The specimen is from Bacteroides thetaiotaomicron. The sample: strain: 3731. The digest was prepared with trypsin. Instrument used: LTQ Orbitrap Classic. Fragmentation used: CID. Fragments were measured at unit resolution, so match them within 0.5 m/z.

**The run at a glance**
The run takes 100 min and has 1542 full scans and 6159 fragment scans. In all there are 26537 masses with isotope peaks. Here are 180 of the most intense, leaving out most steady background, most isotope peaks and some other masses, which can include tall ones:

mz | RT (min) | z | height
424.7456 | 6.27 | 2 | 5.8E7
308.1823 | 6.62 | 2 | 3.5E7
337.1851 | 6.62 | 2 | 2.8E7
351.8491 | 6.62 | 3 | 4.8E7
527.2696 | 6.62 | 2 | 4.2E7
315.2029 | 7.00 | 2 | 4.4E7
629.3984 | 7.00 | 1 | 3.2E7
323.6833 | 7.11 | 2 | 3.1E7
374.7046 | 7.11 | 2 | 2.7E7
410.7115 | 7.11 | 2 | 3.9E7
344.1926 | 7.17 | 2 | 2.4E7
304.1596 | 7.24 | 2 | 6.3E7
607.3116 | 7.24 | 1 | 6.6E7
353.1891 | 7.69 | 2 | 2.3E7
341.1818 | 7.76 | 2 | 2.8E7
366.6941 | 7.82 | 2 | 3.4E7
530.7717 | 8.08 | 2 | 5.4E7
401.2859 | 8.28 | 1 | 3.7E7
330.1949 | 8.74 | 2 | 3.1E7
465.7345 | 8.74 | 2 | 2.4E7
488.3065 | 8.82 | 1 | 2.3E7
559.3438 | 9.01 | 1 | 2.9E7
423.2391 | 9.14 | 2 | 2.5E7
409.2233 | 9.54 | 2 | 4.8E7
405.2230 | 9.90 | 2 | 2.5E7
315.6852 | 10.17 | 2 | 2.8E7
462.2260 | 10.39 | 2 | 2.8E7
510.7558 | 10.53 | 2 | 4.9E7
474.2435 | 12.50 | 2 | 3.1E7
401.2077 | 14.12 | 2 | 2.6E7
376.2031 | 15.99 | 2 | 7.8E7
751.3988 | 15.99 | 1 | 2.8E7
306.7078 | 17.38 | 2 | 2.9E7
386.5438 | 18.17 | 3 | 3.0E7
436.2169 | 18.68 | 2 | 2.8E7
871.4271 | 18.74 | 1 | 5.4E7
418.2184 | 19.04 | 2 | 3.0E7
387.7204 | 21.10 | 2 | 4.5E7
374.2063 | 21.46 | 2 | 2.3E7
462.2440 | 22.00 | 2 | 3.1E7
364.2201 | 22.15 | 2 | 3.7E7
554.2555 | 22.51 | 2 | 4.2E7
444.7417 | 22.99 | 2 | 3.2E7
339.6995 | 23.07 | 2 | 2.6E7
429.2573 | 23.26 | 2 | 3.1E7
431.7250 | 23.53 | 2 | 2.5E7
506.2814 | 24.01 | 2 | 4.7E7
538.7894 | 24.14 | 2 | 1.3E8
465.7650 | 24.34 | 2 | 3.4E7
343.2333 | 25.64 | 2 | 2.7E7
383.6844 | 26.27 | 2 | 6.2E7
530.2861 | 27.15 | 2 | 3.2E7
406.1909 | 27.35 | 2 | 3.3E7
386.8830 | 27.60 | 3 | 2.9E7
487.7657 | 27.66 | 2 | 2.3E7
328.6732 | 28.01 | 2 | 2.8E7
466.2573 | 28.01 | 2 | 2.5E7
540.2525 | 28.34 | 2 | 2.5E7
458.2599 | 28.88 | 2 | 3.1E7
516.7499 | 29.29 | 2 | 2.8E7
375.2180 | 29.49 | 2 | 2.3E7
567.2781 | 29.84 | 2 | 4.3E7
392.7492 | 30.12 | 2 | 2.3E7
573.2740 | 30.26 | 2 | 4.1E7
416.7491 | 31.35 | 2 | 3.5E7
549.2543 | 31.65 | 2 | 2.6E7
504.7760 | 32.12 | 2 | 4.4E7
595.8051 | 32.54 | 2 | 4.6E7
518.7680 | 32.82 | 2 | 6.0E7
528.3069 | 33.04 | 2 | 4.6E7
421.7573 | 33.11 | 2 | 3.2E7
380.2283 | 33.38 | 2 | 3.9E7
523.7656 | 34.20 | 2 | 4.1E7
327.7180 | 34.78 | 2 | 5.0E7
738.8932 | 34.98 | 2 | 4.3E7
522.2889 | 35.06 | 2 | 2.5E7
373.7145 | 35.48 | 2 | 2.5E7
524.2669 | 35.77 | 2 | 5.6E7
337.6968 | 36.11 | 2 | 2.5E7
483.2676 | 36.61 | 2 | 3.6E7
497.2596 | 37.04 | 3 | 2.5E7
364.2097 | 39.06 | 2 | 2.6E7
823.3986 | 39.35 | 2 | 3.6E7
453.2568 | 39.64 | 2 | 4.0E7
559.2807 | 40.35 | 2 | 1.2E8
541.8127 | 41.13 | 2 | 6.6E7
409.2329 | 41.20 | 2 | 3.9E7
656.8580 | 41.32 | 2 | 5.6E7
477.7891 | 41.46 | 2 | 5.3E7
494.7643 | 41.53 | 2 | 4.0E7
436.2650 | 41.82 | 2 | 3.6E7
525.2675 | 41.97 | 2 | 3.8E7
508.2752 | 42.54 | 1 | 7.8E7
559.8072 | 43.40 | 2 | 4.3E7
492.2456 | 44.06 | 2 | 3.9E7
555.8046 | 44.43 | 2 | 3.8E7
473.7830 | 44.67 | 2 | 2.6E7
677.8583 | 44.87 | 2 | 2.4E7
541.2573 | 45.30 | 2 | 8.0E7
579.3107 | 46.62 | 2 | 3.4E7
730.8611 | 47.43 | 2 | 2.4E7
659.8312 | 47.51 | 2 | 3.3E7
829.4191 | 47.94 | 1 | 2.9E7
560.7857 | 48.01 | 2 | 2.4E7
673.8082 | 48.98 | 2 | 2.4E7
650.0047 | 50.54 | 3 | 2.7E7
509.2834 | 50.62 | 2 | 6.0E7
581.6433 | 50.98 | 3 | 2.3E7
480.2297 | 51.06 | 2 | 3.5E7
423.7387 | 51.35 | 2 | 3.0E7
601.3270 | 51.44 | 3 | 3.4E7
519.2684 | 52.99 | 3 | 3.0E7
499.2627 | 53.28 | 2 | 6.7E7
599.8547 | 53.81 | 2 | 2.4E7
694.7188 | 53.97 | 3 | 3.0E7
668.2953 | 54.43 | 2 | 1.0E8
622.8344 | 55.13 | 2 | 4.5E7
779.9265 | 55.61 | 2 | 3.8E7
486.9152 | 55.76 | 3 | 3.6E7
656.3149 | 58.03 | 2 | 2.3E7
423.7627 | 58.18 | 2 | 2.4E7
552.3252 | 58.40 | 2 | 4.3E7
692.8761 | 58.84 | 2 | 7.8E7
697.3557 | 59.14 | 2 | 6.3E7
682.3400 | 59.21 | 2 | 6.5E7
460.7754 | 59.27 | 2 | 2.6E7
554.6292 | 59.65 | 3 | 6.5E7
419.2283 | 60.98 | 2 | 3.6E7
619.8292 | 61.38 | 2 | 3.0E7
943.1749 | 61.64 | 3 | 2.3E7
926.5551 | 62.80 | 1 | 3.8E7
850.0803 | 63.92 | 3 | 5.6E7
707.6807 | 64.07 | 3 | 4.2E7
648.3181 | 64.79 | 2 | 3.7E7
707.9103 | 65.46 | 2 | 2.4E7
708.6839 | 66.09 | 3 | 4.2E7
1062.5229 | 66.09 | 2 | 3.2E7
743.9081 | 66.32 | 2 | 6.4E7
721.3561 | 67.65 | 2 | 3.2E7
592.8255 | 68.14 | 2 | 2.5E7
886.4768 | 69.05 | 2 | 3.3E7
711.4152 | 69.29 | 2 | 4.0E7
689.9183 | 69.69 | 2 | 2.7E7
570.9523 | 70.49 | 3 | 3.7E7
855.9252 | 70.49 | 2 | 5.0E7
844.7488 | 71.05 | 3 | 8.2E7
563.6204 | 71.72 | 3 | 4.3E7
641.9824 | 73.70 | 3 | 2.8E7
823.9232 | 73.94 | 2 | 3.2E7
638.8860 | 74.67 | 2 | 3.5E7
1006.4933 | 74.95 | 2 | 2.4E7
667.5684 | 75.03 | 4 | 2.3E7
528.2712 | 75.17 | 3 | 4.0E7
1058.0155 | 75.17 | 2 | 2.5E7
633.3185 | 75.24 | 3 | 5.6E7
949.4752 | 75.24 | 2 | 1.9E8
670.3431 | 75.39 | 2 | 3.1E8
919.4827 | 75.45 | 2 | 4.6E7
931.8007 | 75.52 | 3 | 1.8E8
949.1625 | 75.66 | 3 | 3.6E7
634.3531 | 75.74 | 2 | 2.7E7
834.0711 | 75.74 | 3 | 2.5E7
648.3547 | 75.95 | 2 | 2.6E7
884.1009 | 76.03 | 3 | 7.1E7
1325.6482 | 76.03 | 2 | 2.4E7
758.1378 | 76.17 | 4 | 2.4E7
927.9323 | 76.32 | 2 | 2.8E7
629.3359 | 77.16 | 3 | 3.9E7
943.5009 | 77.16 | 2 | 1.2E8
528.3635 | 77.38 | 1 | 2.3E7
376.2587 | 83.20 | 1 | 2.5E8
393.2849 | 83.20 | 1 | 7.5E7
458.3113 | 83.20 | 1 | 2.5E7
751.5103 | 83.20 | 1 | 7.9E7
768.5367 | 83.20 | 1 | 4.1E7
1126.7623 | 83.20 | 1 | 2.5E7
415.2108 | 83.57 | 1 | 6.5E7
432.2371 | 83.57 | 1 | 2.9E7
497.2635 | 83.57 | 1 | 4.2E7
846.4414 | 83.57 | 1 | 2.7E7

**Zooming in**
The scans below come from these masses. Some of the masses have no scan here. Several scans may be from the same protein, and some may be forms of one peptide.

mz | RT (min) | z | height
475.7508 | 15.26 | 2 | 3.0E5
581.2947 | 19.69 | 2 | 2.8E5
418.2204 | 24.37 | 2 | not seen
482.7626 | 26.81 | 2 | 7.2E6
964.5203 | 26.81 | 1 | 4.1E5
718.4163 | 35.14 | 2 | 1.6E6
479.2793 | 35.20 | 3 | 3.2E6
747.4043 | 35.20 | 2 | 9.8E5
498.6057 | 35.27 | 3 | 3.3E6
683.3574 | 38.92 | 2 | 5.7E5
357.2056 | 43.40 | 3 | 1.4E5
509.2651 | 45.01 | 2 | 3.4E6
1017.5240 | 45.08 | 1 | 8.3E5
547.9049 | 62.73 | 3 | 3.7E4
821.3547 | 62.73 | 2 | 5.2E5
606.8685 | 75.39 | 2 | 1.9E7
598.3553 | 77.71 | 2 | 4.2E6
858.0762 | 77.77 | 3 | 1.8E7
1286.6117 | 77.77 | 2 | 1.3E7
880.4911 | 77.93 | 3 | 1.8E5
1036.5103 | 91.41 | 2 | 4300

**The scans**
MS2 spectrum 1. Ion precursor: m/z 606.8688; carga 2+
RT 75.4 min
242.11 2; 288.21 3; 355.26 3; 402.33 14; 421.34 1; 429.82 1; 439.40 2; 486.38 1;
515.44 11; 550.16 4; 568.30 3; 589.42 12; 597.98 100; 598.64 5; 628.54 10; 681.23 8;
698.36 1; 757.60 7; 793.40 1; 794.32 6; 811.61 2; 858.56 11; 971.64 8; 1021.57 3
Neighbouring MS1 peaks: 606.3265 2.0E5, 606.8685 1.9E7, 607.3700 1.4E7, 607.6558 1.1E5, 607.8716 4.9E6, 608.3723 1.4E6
Identified fragments: 242.11 b2, 288.21 y2, 355.26 b3, 402.33 y3, 439.40 b4-NH3, 515.44 y4, 568.30 b5-NH3, 597.98 p-H2O++, 628.54 y5, 757.60 y6, 794.32 b7-NH3, 811.61 b7, 858.56 y7, 971.64 y8, 1021.57 b9-NH3
Best match: QLLTELLNLR (confident)
From: Uncharacterized protein (GAN91_24070, A0A6A2JLD3)

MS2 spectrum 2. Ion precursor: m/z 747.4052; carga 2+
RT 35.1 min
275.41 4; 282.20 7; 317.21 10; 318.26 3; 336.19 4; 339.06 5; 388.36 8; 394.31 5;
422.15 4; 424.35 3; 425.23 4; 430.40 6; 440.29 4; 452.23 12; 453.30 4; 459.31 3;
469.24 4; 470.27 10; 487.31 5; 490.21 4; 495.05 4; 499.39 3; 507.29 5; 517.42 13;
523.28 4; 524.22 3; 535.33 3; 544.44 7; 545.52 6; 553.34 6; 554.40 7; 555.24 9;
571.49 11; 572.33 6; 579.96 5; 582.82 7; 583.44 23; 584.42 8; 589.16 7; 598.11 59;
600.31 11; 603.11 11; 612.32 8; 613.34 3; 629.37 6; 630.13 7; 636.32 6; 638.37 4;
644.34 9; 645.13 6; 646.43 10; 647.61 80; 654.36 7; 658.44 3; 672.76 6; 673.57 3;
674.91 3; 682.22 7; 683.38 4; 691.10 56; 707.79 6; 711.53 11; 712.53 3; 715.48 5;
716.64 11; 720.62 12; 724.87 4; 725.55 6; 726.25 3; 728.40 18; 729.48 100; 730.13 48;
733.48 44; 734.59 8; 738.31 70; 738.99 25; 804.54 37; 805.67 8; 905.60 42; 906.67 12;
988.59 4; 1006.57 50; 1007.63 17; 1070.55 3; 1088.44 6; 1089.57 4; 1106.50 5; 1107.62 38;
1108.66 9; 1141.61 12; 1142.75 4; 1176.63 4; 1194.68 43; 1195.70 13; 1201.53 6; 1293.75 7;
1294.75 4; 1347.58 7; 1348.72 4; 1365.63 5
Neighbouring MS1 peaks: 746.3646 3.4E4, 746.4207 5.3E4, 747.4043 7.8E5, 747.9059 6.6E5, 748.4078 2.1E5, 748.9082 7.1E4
Identified fragments: 275.41 y2, 282.20 b3-H2O, 388.36 y3, 470.27 b5-H2O, 499.39 y4-H2O, 517.42 y4, 554.40 y10++, 571.49 b6-H2O, 598.11 y11++, 646.43 y5, 647.61 y12++, 691.10 y13++, 715.48 y6-H2O, 733.48 y6, 734.59 y6 13C, 738.31 p-H2O++, 804.54 y7, 805.67 y7 13C, 905.60 y8, 906.67 y8 13C, 988.59 y9-H2O, 1006.57 y9, 1007.63 y9 13C, 1106.50 b11, 1107.62 y10, 1108.66 y10 13C, 1176.63 y11-H2O, 1194.68 y11, 1195.70 y11 13C, 1293.75 y12, 1294.75 y12 13C
Best match: ISVSTTTASEELKK (confident)
From: Uncharacterized protein (GAN91_24070, A0A6A2JLD3)

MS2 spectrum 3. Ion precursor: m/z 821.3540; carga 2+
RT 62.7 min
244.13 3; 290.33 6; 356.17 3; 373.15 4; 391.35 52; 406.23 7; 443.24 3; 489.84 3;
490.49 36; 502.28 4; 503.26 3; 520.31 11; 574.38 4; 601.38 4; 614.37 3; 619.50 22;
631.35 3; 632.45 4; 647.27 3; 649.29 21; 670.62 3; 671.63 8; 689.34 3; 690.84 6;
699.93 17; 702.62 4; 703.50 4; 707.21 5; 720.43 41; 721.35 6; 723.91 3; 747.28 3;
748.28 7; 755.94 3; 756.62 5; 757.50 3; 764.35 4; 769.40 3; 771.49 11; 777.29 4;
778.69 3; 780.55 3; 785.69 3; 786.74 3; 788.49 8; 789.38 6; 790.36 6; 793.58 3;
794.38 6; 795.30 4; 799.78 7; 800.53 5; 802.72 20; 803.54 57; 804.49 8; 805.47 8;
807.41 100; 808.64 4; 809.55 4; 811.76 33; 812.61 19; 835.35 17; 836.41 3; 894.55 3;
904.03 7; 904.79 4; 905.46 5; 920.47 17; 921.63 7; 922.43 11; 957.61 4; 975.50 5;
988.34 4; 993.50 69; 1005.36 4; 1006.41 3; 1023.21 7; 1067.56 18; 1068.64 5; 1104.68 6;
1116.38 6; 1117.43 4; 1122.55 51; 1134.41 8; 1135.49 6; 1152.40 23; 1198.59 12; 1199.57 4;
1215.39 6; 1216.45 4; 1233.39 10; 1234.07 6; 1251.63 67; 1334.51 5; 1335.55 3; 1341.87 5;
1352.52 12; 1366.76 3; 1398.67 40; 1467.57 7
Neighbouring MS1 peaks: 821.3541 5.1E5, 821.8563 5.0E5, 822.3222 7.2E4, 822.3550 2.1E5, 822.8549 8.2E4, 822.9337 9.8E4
Identified fragments: 244.13 b2, 290.33 y2, 391.35 y3, 490.49 y4, 502.28 b4-H2O, 520.31 b4, 601.38 y5-H2O, 619.50 y5, 631.35 b5-H2O, 649.29 b5, 699.93 y11++, 720.43 y6, 721.35 y6 13C, 764.35 y12++, 807.41 y7, 835.35 b6, 836.41 b6 13C, 905.46 b7-NH3, 922.43 b7, 975.50 y8-H2O, 993.50 y8, 1122.55 y9, 1134.41 b9-H2O, 1152.40 b9, 1251.63 y10, 1352.52 b11, 1398.67 y11, 1467.57 b12
Best match: NEFEEWSTEVTDR (confident)
From: Uncharacterized protein (ERS852557_04794, A0A174WH80)

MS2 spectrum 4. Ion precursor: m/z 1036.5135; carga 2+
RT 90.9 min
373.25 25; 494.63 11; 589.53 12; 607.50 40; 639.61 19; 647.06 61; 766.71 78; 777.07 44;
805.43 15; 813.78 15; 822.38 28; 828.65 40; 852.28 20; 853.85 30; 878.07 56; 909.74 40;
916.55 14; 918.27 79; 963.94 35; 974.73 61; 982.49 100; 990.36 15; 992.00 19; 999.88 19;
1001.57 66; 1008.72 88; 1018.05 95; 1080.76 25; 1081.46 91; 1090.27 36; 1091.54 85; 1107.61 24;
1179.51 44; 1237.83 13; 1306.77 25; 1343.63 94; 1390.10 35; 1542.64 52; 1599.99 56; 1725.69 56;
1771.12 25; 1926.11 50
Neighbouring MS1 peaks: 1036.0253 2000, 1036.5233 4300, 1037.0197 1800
Identified fragments: no ion series assigned
Best match: no peptide assigned

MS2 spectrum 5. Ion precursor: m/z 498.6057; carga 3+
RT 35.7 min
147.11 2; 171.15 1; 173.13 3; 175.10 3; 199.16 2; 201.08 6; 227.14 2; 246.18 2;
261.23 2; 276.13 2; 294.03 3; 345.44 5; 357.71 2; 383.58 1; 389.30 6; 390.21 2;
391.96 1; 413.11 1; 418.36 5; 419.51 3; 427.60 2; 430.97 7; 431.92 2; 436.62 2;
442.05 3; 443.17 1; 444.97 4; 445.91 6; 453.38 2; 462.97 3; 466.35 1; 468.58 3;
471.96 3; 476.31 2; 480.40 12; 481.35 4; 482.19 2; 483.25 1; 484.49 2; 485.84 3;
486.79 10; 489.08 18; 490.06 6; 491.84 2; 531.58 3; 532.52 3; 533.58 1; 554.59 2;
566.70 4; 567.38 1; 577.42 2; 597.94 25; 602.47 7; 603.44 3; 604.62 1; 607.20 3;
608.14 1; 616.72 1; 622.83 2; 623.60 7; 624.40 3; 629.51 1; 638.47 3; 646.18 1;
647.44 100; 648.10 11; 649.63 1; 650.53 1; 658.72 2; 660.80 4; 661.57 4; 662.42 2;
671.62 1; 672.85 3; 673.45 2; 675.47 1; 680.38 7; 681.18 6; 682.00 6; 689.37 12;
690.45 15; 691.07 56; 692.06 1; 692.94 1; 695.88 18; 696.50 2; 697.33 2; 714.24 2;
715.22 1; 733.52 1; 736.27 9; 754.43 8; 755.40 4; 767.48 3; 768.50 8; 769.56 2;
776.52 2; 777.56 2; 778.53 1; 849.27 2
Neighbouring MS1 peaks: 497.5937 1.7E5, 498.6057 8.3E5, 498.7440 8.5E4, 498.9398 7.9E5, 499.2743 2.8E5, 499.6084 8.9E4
Same neutral mass as scan 2, at another charge. Shared peaks include scan 2's y11++, y12++ and y13++.
Identified fragments: 173.13 a2, 201.08 b2, 480.40 b10-H2O++, 489.08 b10++, 597.94 y11++, 647.44 y12++, 690.45 b7, 691.07 y13++
Best match: ISVSTTTASEELKK (confident)
From: Uncharacterized protein (GAN91_24070, A0A6A2JLD3)

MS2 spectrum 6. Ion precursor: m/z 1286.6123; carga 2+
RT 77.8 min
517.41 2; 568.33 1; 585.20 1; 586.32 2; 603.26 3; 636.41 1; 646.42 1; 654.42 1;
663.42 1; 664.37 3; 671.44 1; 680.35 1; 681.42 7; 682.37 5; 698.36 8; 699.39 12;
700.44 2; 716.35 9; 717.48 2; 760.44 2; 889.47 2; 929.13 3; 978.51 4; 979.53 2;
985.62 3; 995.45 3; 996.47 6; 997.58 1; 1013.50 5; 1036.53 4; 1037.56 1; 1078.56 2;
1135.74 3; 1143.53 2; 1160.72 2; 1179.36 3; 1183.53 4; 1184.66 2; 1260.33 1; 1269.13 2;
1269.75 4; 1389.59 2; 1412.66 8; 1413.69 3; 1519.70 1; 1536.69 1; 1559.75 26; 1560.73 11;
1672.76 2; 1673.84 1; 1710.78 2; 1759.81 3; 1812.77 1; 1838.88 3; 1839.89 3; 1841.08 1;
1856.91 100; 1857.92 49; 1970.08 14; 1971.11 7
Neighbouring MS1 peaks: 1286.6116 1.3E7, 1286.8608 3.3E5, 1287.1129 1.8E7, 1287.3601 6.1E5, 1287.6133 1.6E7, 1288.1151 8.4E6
Identified fragments: 517.41 y4, 586.32 b5-NH3, 603.26 b5, 646.42 y5, 698.36 b6-H2O, 699.39 b6-NH3, 700.44 b6-NH3 13C, 716.35 b6, 717.48 b6 13C, 760.44 y6, 889.47 y7, 929.13 y15++, 995.45 b9-H2O, 996.47 b9-NH3, 997.58 b9-NH3 13C, 1013.50 b9, 1036.53 y8, 1037.56 y8 13C, 1135.74 y18++, 1143.53 b10-NH3, 1179.36 y19++, 1183.53 y9, 1184.66 y9 13C, 1389.59 b12, 1412.66 y11, 1413.69 y11 13C, 1519.70 b13-NH3, 1536.69 b13, 1559.75 y12, 1560.73 y12 13C, 1672.76 y13, 1673.84 y13 13C, 1759.81 y14, 1838.88 y15-H2O, 1856.91 y15, 1857.92 y15 13C, 1970.08 y16, 1971.11 y16 13C
Best match: TNSNWLPSIFNDFFENEWLAK (confident)
From: Hsp20/alpha crystallin family protein (DW011_06320, A0A0P0FDI3)

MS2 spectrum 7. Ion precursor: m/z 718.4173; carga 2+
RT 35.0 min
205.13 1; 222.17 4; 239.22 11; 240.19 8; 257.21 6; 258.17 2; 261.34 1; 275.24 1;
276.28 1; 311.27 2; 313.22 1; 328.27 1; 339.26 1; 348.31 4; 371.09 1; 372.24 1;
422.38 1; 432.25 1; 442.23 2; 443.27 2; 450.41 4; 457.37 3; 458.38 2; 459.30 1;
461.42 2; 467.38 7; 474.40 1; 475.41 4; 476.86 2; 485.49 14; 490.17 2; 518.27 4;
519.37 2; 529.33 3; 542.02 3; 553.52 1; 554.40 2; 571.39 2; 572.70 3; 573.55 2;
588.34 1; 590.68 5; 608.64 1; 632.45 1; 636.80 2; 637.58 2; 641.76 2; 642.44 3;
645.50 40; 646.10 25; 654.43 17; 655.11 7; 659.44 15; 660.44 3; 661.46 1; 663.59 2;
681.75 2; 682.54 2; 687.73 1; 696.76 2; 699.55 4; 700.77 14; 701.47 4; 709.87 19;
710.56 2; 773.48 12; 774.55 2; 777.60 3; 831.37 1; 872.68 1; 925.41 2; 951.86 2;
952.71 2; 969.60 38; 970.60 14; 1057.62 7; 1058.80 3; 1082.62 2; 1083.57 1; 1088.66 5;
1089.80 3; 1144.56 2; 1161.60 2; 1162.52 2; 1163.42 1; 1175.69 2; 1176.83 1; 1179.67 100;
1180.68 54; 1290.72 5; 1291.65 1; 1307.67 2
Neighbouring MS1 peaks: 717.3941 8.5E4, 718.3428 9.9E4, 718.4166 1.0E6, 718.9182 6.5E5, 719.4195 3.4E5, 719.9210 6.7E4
Identified fragments: 239.22 b2-H2O, 257.21 b2, 348.31 y3, 450.41 b4-NH3, 461.42 y4, 467.38 b4, 485.49 y9++, 542.02 y10++, 642.44 y6-NH3, 645.50 b6-H2O or b12++, 654.43 y12++, 659.44 y6, 660.44 y6 13C, 773.48 y7, 774.55 y7 13C, 777.60 b7, 969.60 y9, 970.60 y9 13C, 1088.66 b10, 1089.80 b10 13C, 1179.67 y11, 1180.68 y11 13C, 1290.72 y12-NH3, 1291.65 y12-NH3 13C
Best match: KQPLPVNPTLSNK (confident)
From: Uncharacterized protein (GAN91_24070, A0A6A2JLD3)

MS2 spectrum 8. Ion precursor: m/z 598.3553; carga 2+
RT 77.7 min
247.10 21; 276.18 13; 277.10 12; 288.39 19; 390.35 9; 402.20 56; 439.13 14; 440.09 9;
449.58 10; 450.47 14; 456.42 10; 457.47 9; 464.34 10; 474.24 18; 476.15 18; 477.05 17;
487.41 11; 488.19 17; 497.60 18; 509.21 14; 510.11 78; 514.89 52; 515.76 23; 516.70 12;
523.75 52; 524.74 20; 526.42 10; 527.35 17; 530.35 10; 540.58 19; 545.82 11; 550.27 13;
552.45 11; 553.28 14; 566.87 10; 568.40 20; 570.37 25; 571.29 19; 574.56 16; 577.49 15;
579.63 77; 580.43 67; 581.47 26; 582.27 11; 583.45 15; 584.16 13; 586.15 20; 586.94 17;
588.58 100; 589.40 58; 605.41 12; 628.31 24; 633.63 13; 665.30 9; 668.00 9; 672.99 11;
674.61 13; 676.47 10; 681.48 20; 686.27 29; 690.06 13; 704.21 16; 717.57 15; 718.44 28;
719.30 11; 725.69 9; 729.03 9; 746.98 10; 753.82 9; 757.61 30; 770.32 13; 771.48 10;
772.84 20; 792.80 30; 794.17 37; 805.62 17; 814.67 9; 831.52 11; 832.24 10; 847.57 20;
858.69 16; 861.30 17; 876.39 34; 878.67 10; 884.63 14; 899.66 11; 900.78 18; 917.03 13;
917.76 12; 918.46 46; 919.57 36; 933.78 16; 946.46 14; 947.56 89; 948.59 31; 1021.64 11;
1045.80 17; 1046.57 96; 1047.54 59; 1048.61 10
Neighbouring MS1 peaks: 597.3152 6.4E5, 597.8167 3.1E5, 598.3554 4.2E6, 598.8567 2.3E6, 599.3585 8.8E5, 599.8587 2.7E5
Against scan 1, the neutral mass is about 17.03 Da lighter. Recurring here: scan 1's y3 and y5. Shifted by that mass: scan 1's b7 to 794.17.
Identified fragments: 402.20 y3, 439.13 b4, 550.27 b5-H2O, 628.31 y5, 794.17 b7, 1021.64 b9
Best match: [-17.0265]-QLLTELLNLR (probable)
From: Uncharacterized protein (GAN91_24070, A0A6A2JLD3)

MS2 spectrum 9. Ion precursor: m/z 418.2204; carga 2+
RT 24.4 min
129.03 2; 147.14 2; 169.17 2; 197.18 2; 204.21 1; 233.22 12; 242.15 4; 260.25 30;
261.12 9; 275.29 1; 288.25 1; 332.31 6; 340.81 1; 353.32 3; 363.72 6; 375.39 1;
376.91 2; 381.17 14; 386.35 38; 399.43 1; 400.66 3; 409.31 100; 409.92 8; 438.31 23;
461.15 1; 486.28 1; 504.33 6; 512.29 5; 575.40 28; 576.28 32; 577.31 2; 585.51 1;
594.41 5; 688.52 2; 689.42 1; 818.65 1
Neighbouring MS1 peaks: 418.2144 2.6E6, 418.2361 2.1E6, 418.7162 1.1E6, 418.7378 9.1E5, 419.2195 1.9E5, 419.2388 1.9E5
Identified fragments: 204.21 y2, 233.22 a2, 332.31 y3, 409.31 p-H2O++, 486.28 b4-H2O, 504.33 b4, 575.40 y5
Best match: FLNEQGK (probable)
From: Small ribosomal subunit protein bS18 (rpsR, Q8A5S6)

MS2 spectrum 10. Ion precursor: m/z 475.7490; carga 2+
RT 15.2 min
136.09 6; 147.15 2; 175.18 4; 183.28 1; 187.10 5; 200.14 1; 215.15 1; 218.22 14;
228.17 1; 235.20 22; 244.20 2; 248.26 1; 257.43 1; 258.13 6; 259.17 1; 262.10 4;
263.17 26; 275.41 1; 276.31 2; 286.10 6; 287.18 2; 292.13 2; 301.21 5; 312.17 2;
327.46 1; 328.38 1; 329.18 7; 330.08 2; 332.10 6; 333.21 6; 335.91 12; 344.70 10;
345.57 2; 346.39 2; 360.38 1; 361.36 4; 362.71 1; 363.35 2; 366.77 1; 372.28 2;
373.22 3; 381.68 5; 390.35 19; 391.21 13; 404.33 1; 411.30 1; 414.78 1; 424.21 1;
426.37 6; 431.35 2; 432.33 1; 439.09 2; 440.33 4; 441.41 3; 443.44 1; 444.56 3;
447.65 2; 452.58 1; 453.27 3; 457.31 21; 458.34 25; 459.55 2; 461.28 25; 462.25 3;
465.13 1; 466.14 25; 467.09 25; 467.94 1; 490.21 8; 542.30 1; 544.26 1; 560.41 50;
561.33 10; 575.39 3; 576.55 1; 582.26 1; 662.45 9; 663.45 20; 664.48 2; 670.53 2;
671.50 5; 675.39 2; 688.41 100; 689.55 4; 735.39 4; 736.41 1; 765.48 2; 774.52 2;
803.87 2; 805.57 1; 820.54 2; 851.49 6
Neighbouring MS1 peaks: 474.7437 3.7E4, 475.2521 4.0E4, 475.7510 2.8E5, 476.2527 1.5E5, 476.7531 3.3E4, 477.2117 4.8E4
Identified fragments: 136.09 immonium Y, 235.20 a2, 258.13 y2-H2O, 263.17 b2, 276.31 y2, 335.91 y6-H2O++, 344.70 y6++, 363.35 a3, 390.35 y3, 391.21 b3, 426.37 y7++, 461.28 y4, 462.25 y4 13C, 490.21 b4, 560.41 y5, 688.41 y6, 689.55 y6 13C, 851.49 y7
Best match: VYQVANEK (confident)
From: Ribosomal RNA large subunit methyltransferase H (rlmH, Q8A7G2)

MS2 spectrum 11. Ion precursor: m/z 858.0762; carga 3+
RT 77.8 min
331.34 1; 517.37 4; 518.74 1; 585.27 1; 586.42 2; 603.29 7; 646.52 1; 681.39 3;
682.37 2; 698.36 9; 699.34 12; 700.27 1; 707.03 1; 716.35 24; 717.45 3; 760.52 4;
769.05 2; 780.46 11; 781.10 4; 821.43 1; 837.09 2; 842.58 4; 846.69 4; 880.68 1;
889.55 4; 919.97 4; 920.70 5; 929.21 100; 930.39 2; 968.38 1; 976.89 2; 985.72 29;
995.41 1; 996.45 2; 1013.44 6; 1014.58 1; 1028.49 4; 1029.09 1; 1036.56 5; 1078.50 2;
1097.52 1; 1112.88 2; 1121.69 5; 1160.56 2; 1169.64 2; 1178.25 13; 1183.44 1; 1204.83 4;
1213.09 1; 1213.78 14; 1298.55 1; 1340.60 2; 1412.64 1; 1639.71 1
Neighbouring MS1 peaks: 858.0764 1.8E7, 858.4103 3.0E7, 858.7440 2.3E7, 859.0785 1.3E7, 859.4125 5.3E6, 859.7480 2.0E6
The same neutral mass as scan 6, in a different charge state and at about the same time. Shared peaks include that scan's b5, b6, b9, y4, y6, y7, y8 and y15++.
Identified fragments: 517.37 y4, 586.42 b5-NH3, 603.29 b5, 699.34 b6-NH3, 700.27 b6-NH3 13C, 716.35 b6, 717.45 b6 13C, 760.52 y6, 769.05 b13++, 780.46 y12++, 842.58 b14++, 889.55 y7, 919.97 y15-H2O++, 929.21 y15++, 985.72 y16++, 996.45 b9-NH3, 1013.44 b9, 1014.58 b9 13C, 1028.49 b17++, 1036.56 y8, 1121.69 b18++, 1178.25 b19++, 1204.83 b20-H2O++, 1213.78 b20++
Best match: TNSNWLPSIFNDFFENEWLAK (confident)
From: Hsp20/alpha crystallin family protein (DW011_06320, A0A0P0FDI3)

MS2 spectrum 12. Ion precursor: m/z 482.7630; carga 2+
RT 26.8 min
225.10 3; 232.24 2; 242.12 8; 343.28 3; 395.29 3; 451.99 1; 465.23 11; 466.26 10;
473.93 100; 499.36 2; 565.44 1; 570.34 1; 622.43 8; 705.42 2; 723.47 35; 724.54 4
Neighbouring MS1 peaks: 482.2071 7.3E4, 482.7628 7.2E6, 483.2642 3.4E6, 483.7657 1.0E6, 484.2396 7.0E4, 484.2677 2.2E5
Identified fragments: 225.10 b2-NH3, 232.24 y2, 242.12 b2, 343.28 b3, 395.29 y3, 473.93 p-H2O++, 499.36 b5, 570.34 b6, 622.43 y6, 723.47 y7, 724.54 y7 13C
Best match: LQTGVAYGR (confident)
From: Uncharacterized protein (GAN91_24070, A0A6A2JLD3)

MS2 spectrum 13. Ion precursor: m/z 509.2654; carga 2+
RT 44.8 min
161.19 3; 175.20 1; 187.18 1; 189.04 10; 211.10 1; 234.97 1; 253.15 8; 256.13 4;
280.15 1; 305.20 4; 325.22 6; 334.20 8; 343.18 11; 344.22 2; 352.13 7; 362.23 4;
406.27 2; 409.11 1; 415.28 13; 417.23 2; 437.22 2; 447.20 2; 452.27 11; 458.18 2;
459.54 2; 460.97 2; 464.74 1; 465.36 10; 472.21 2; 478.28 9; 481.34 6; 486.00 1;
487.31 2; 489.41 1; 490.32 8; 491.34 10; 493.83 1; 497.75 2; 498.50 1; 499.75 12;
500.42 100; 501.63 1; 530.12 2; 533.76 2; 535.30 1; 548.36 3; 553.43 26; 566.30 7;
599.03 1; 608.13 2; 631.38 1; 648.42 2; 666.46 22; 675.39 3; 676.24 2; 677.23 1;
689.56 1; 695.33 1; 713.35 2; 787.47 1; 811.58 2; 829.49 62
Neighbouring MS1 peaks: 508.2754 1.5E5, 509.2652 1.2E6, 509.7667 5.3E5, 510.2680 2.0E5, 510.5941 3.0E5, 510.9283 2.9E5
Identified fragments: 161.19 a2, 189.04 b2, 305.20 y3, 334.20 b3-H2O, 352.13 b3, 406.27 y7-H2O++, 415.28 y7++, 437.22 a4, 452.27 y4, 465.36 b4, 500.42 p-H2O++, 548.36 b5-H2O, 553.43 y5, 566.30 b5, 648.42 y6-H2O, 666.46 y6, 829.49 y7
Best match: STYLTFTGK (confident)
From: Uncharacterized protein (GAN91_24070, A0A6A2JLD3)

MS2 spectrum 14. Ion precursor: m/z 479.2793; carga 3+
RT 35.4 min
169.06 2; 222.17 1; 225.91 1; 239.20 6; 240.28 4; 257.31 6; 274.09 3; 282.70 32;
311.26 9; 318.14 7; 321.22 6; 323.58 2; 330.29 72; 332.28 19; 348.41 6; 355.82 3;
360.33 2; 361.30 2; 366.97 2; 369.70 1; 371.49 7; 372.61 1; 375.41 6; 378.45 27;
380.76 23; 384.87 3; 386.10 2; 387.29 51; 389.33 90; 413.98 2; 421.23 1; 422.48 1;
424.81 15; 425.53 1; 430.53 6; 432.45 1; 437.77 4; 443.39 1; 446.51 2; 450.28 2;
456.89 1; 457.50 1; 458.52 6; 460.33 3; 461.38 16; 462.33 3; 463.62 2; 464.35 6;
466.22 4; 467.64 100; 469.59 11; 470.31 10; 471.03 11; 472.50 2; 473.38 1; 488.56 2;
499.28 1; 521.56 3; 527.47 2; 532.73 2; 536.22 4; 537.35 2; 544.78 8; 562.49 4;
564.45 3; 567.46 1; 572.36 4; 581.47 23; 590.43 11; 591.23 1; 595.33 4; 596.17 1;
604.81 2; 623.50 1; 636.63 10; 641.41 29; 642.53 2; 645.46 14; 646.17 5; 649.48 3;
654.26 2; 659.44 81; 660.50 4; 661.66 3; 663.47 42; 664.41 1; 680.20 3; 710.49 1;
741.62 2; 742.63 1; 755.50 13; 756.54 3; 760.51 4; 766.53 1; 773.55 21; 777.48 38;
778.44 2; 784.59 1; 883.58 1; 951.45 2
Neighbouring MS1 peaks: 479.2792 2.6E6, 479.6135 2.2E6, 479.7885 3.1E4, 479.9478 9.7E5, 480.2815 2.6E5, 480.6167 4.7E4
Same neutral mass as scan 7, at another charge and at about the same time. Recurring here: that scan's b2, b7, y4, y6 and y7.
Identified fragments: 239.20 b2-H2O, 257.31 b2, 282.70 b5++, 330.29 y6++, 332.28 b6++, 378.45 y7-H2O++, 387.29 y7++, 389.33 b7++, 461.38 y4, 462.33 y4 13C, 562.49 y5, 564.45 b5, 581.47 y11-H2O++, 590.43 y11++, 636.63 b12-H2O++, 641.41 y6-H2O, 642.53 y6-H2O 13C, 659.44 y6, 660.50 y6 13C, 663.47 b6, 664.41 b6 13C, 755.50 y7-H2O, 756.54 y7-H2O 13C, 760.51 b7-NH3, 773.55 y7, 777.48 b7, 778.44 b7 13C
Best match: KQPLPVNPTLSNK (confident)
From: Uncharacterized protein (GAN91_24070, A0A6A2JLD3)

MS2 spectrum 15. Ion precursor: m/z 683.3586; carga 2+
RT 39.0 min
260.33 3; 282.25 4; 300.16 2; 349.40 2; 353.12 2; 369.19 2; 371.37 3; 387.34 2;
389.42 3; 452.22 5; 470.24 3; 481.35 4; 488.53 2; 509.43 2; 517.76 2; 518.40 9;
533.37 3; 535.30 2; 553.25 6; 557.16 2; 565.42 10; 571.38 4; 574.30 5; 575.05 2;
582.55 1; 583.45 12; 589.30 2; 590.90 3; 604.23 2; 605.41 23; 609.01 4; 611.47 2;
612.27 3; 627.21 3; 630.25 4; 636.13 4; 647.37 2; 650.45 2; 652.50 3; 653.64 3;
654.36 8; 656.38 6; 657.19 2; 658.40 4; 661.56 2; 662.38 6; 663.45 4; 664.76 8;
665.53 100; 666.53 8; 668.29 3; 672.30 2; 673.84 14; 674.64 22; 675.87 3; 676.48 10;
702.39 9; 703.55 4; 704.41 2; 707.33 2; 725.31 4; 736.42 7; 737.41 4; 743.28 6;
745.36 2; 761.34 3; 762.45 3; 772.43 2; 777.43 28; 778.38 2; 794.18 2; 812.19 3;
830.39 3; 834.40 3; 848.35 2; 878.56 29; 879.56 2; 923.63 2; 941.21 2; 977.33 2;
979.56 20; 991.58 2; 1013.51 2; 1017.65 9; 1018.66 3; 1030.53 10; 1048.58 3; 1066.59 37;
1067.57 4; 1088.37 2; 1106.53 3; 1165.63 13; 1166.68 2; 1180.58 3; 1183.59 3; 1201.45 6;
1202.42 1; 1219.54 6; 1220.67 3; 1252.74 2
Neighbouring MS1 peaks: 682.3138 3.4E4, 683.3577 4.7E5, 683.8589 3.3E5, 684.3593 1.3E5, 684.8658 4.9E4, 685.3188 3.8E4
Compared with scan 2, the neutral mass is about 128.09 Da lighter. Recurring here: that scan's b11. Moved by the same mass: that scan's y3 to 260.33 (y2 here), y5 to 518.40 (y4 here), y6 to 605.41 (y5 here), y7 to 676.48 (y6 here), y8 to 777.43 (y7 here).
Identified fragments: 260.33 y2, 282.25 b3-H2O, 371.37 y3-H2O, 387.34 b4, 470.24 b5-H2O, 518.40 y4, 571.38 b6-H2O, 583.45 y11++, 589.30 b6, 605.41 y5, 658.40 y6-H2O, 674.64 p-H2O++, 676.48 y6, 777.43 y7, 778.38 y7 13C, 830.39 b9-H2O, 878.56 y8, 879.56 y8 13C, 979.56 y9, 1048.58 y10-H2O, 1066.59 y10, 1067.57 y10 13C, 1106.53 b11, 1165.63 y11, 1166.68 y11 13C, 1252.74 y12
Best match: ISVSTTTASEELK (confident)
From: Uncharacterized protein (GAN91_24070, A0A6A2JLD3)

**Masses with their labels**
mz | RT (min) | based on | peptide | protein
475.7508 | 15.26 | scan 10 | VYQVANEK | rlmH
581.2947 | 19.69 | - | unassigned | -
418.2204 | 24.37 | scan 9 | FLNEQGK | rpsR
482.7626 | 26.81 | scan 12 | LQTGVAYGR | Uncharacterized protein (A0A6A2JLD3)
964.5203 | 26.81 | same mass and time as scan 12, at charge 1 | LQTGVAYGR | Uncharacterized protein (A0A6A2JLD3)
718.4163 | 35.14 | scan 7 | KQPLPVNPTLSNK | Uncharacterized protein (A0A6A2JLD3)
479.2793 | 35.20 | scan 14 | KQPLPVNPTLSNK | Uncharacterized protein (A0A6A2JLD3)
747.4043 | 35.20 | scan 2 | ISVSTTTASEELKK | Uncharacterized protein (A0A6A2JLD3)
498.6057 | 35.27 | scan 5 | ISVSTTTASEELKK | Uncharacterized protein (A0A6A2JLD3)
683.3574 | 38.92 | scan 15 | ISVSTTTASEELK | Uncharacterized protein (A0A6A2JLD3)
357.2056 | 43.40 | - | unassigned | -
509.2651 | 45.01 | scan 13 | STYLTFTGK | Uncharacterized protein (A0A6A2JLD3)
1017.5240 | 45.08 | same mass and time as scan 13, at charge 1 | STYLTFTGK | Uncharacterized protein (A0A6A2JLD3)
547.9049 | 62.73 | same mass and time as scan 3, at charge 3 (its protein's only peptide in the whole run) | NEFEEWSTEVTDR | Uncharacterized protein (A0A174WH80) (rests on one peptide)
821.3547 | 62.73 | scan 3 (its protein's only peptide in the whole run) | NEFEEWSTEVTDR | Uncharacterized protein (A0A174WH80) (rests on one peptide)
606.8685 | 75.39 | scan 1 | QLLTELLNLR | Uncharacterized protein (A0A6A2JLD3)
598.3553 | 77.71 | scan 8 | [-17.0265]-QLLTELLNLR | Uncharacterized protein (A0A6A2JLD3)
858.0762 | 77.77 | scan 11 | TNSNWLPSIFNDFFENEWLAK | Hsp20/alpha crystallin family protein (A0A0P0FDI3)
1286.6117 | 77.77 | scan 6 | TNSNWLPSIFNDFFENEWLAK | Hsp20/alpha crystallin family protein (A0A0P0FDI3)
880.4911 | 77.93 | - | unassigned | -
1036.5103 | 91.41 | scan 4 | unassigned | -

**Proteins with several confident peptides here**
- Scans 1, 2, 5, 7, 8, 12, 13, 14 and 15: 6 peptides of Uncharacterized protein (GAN91_24070, A0A6A2JLD3). These scans cover residues 40-49, 57-65, 69-82, 113-125 and 132-140 of its 141 residues.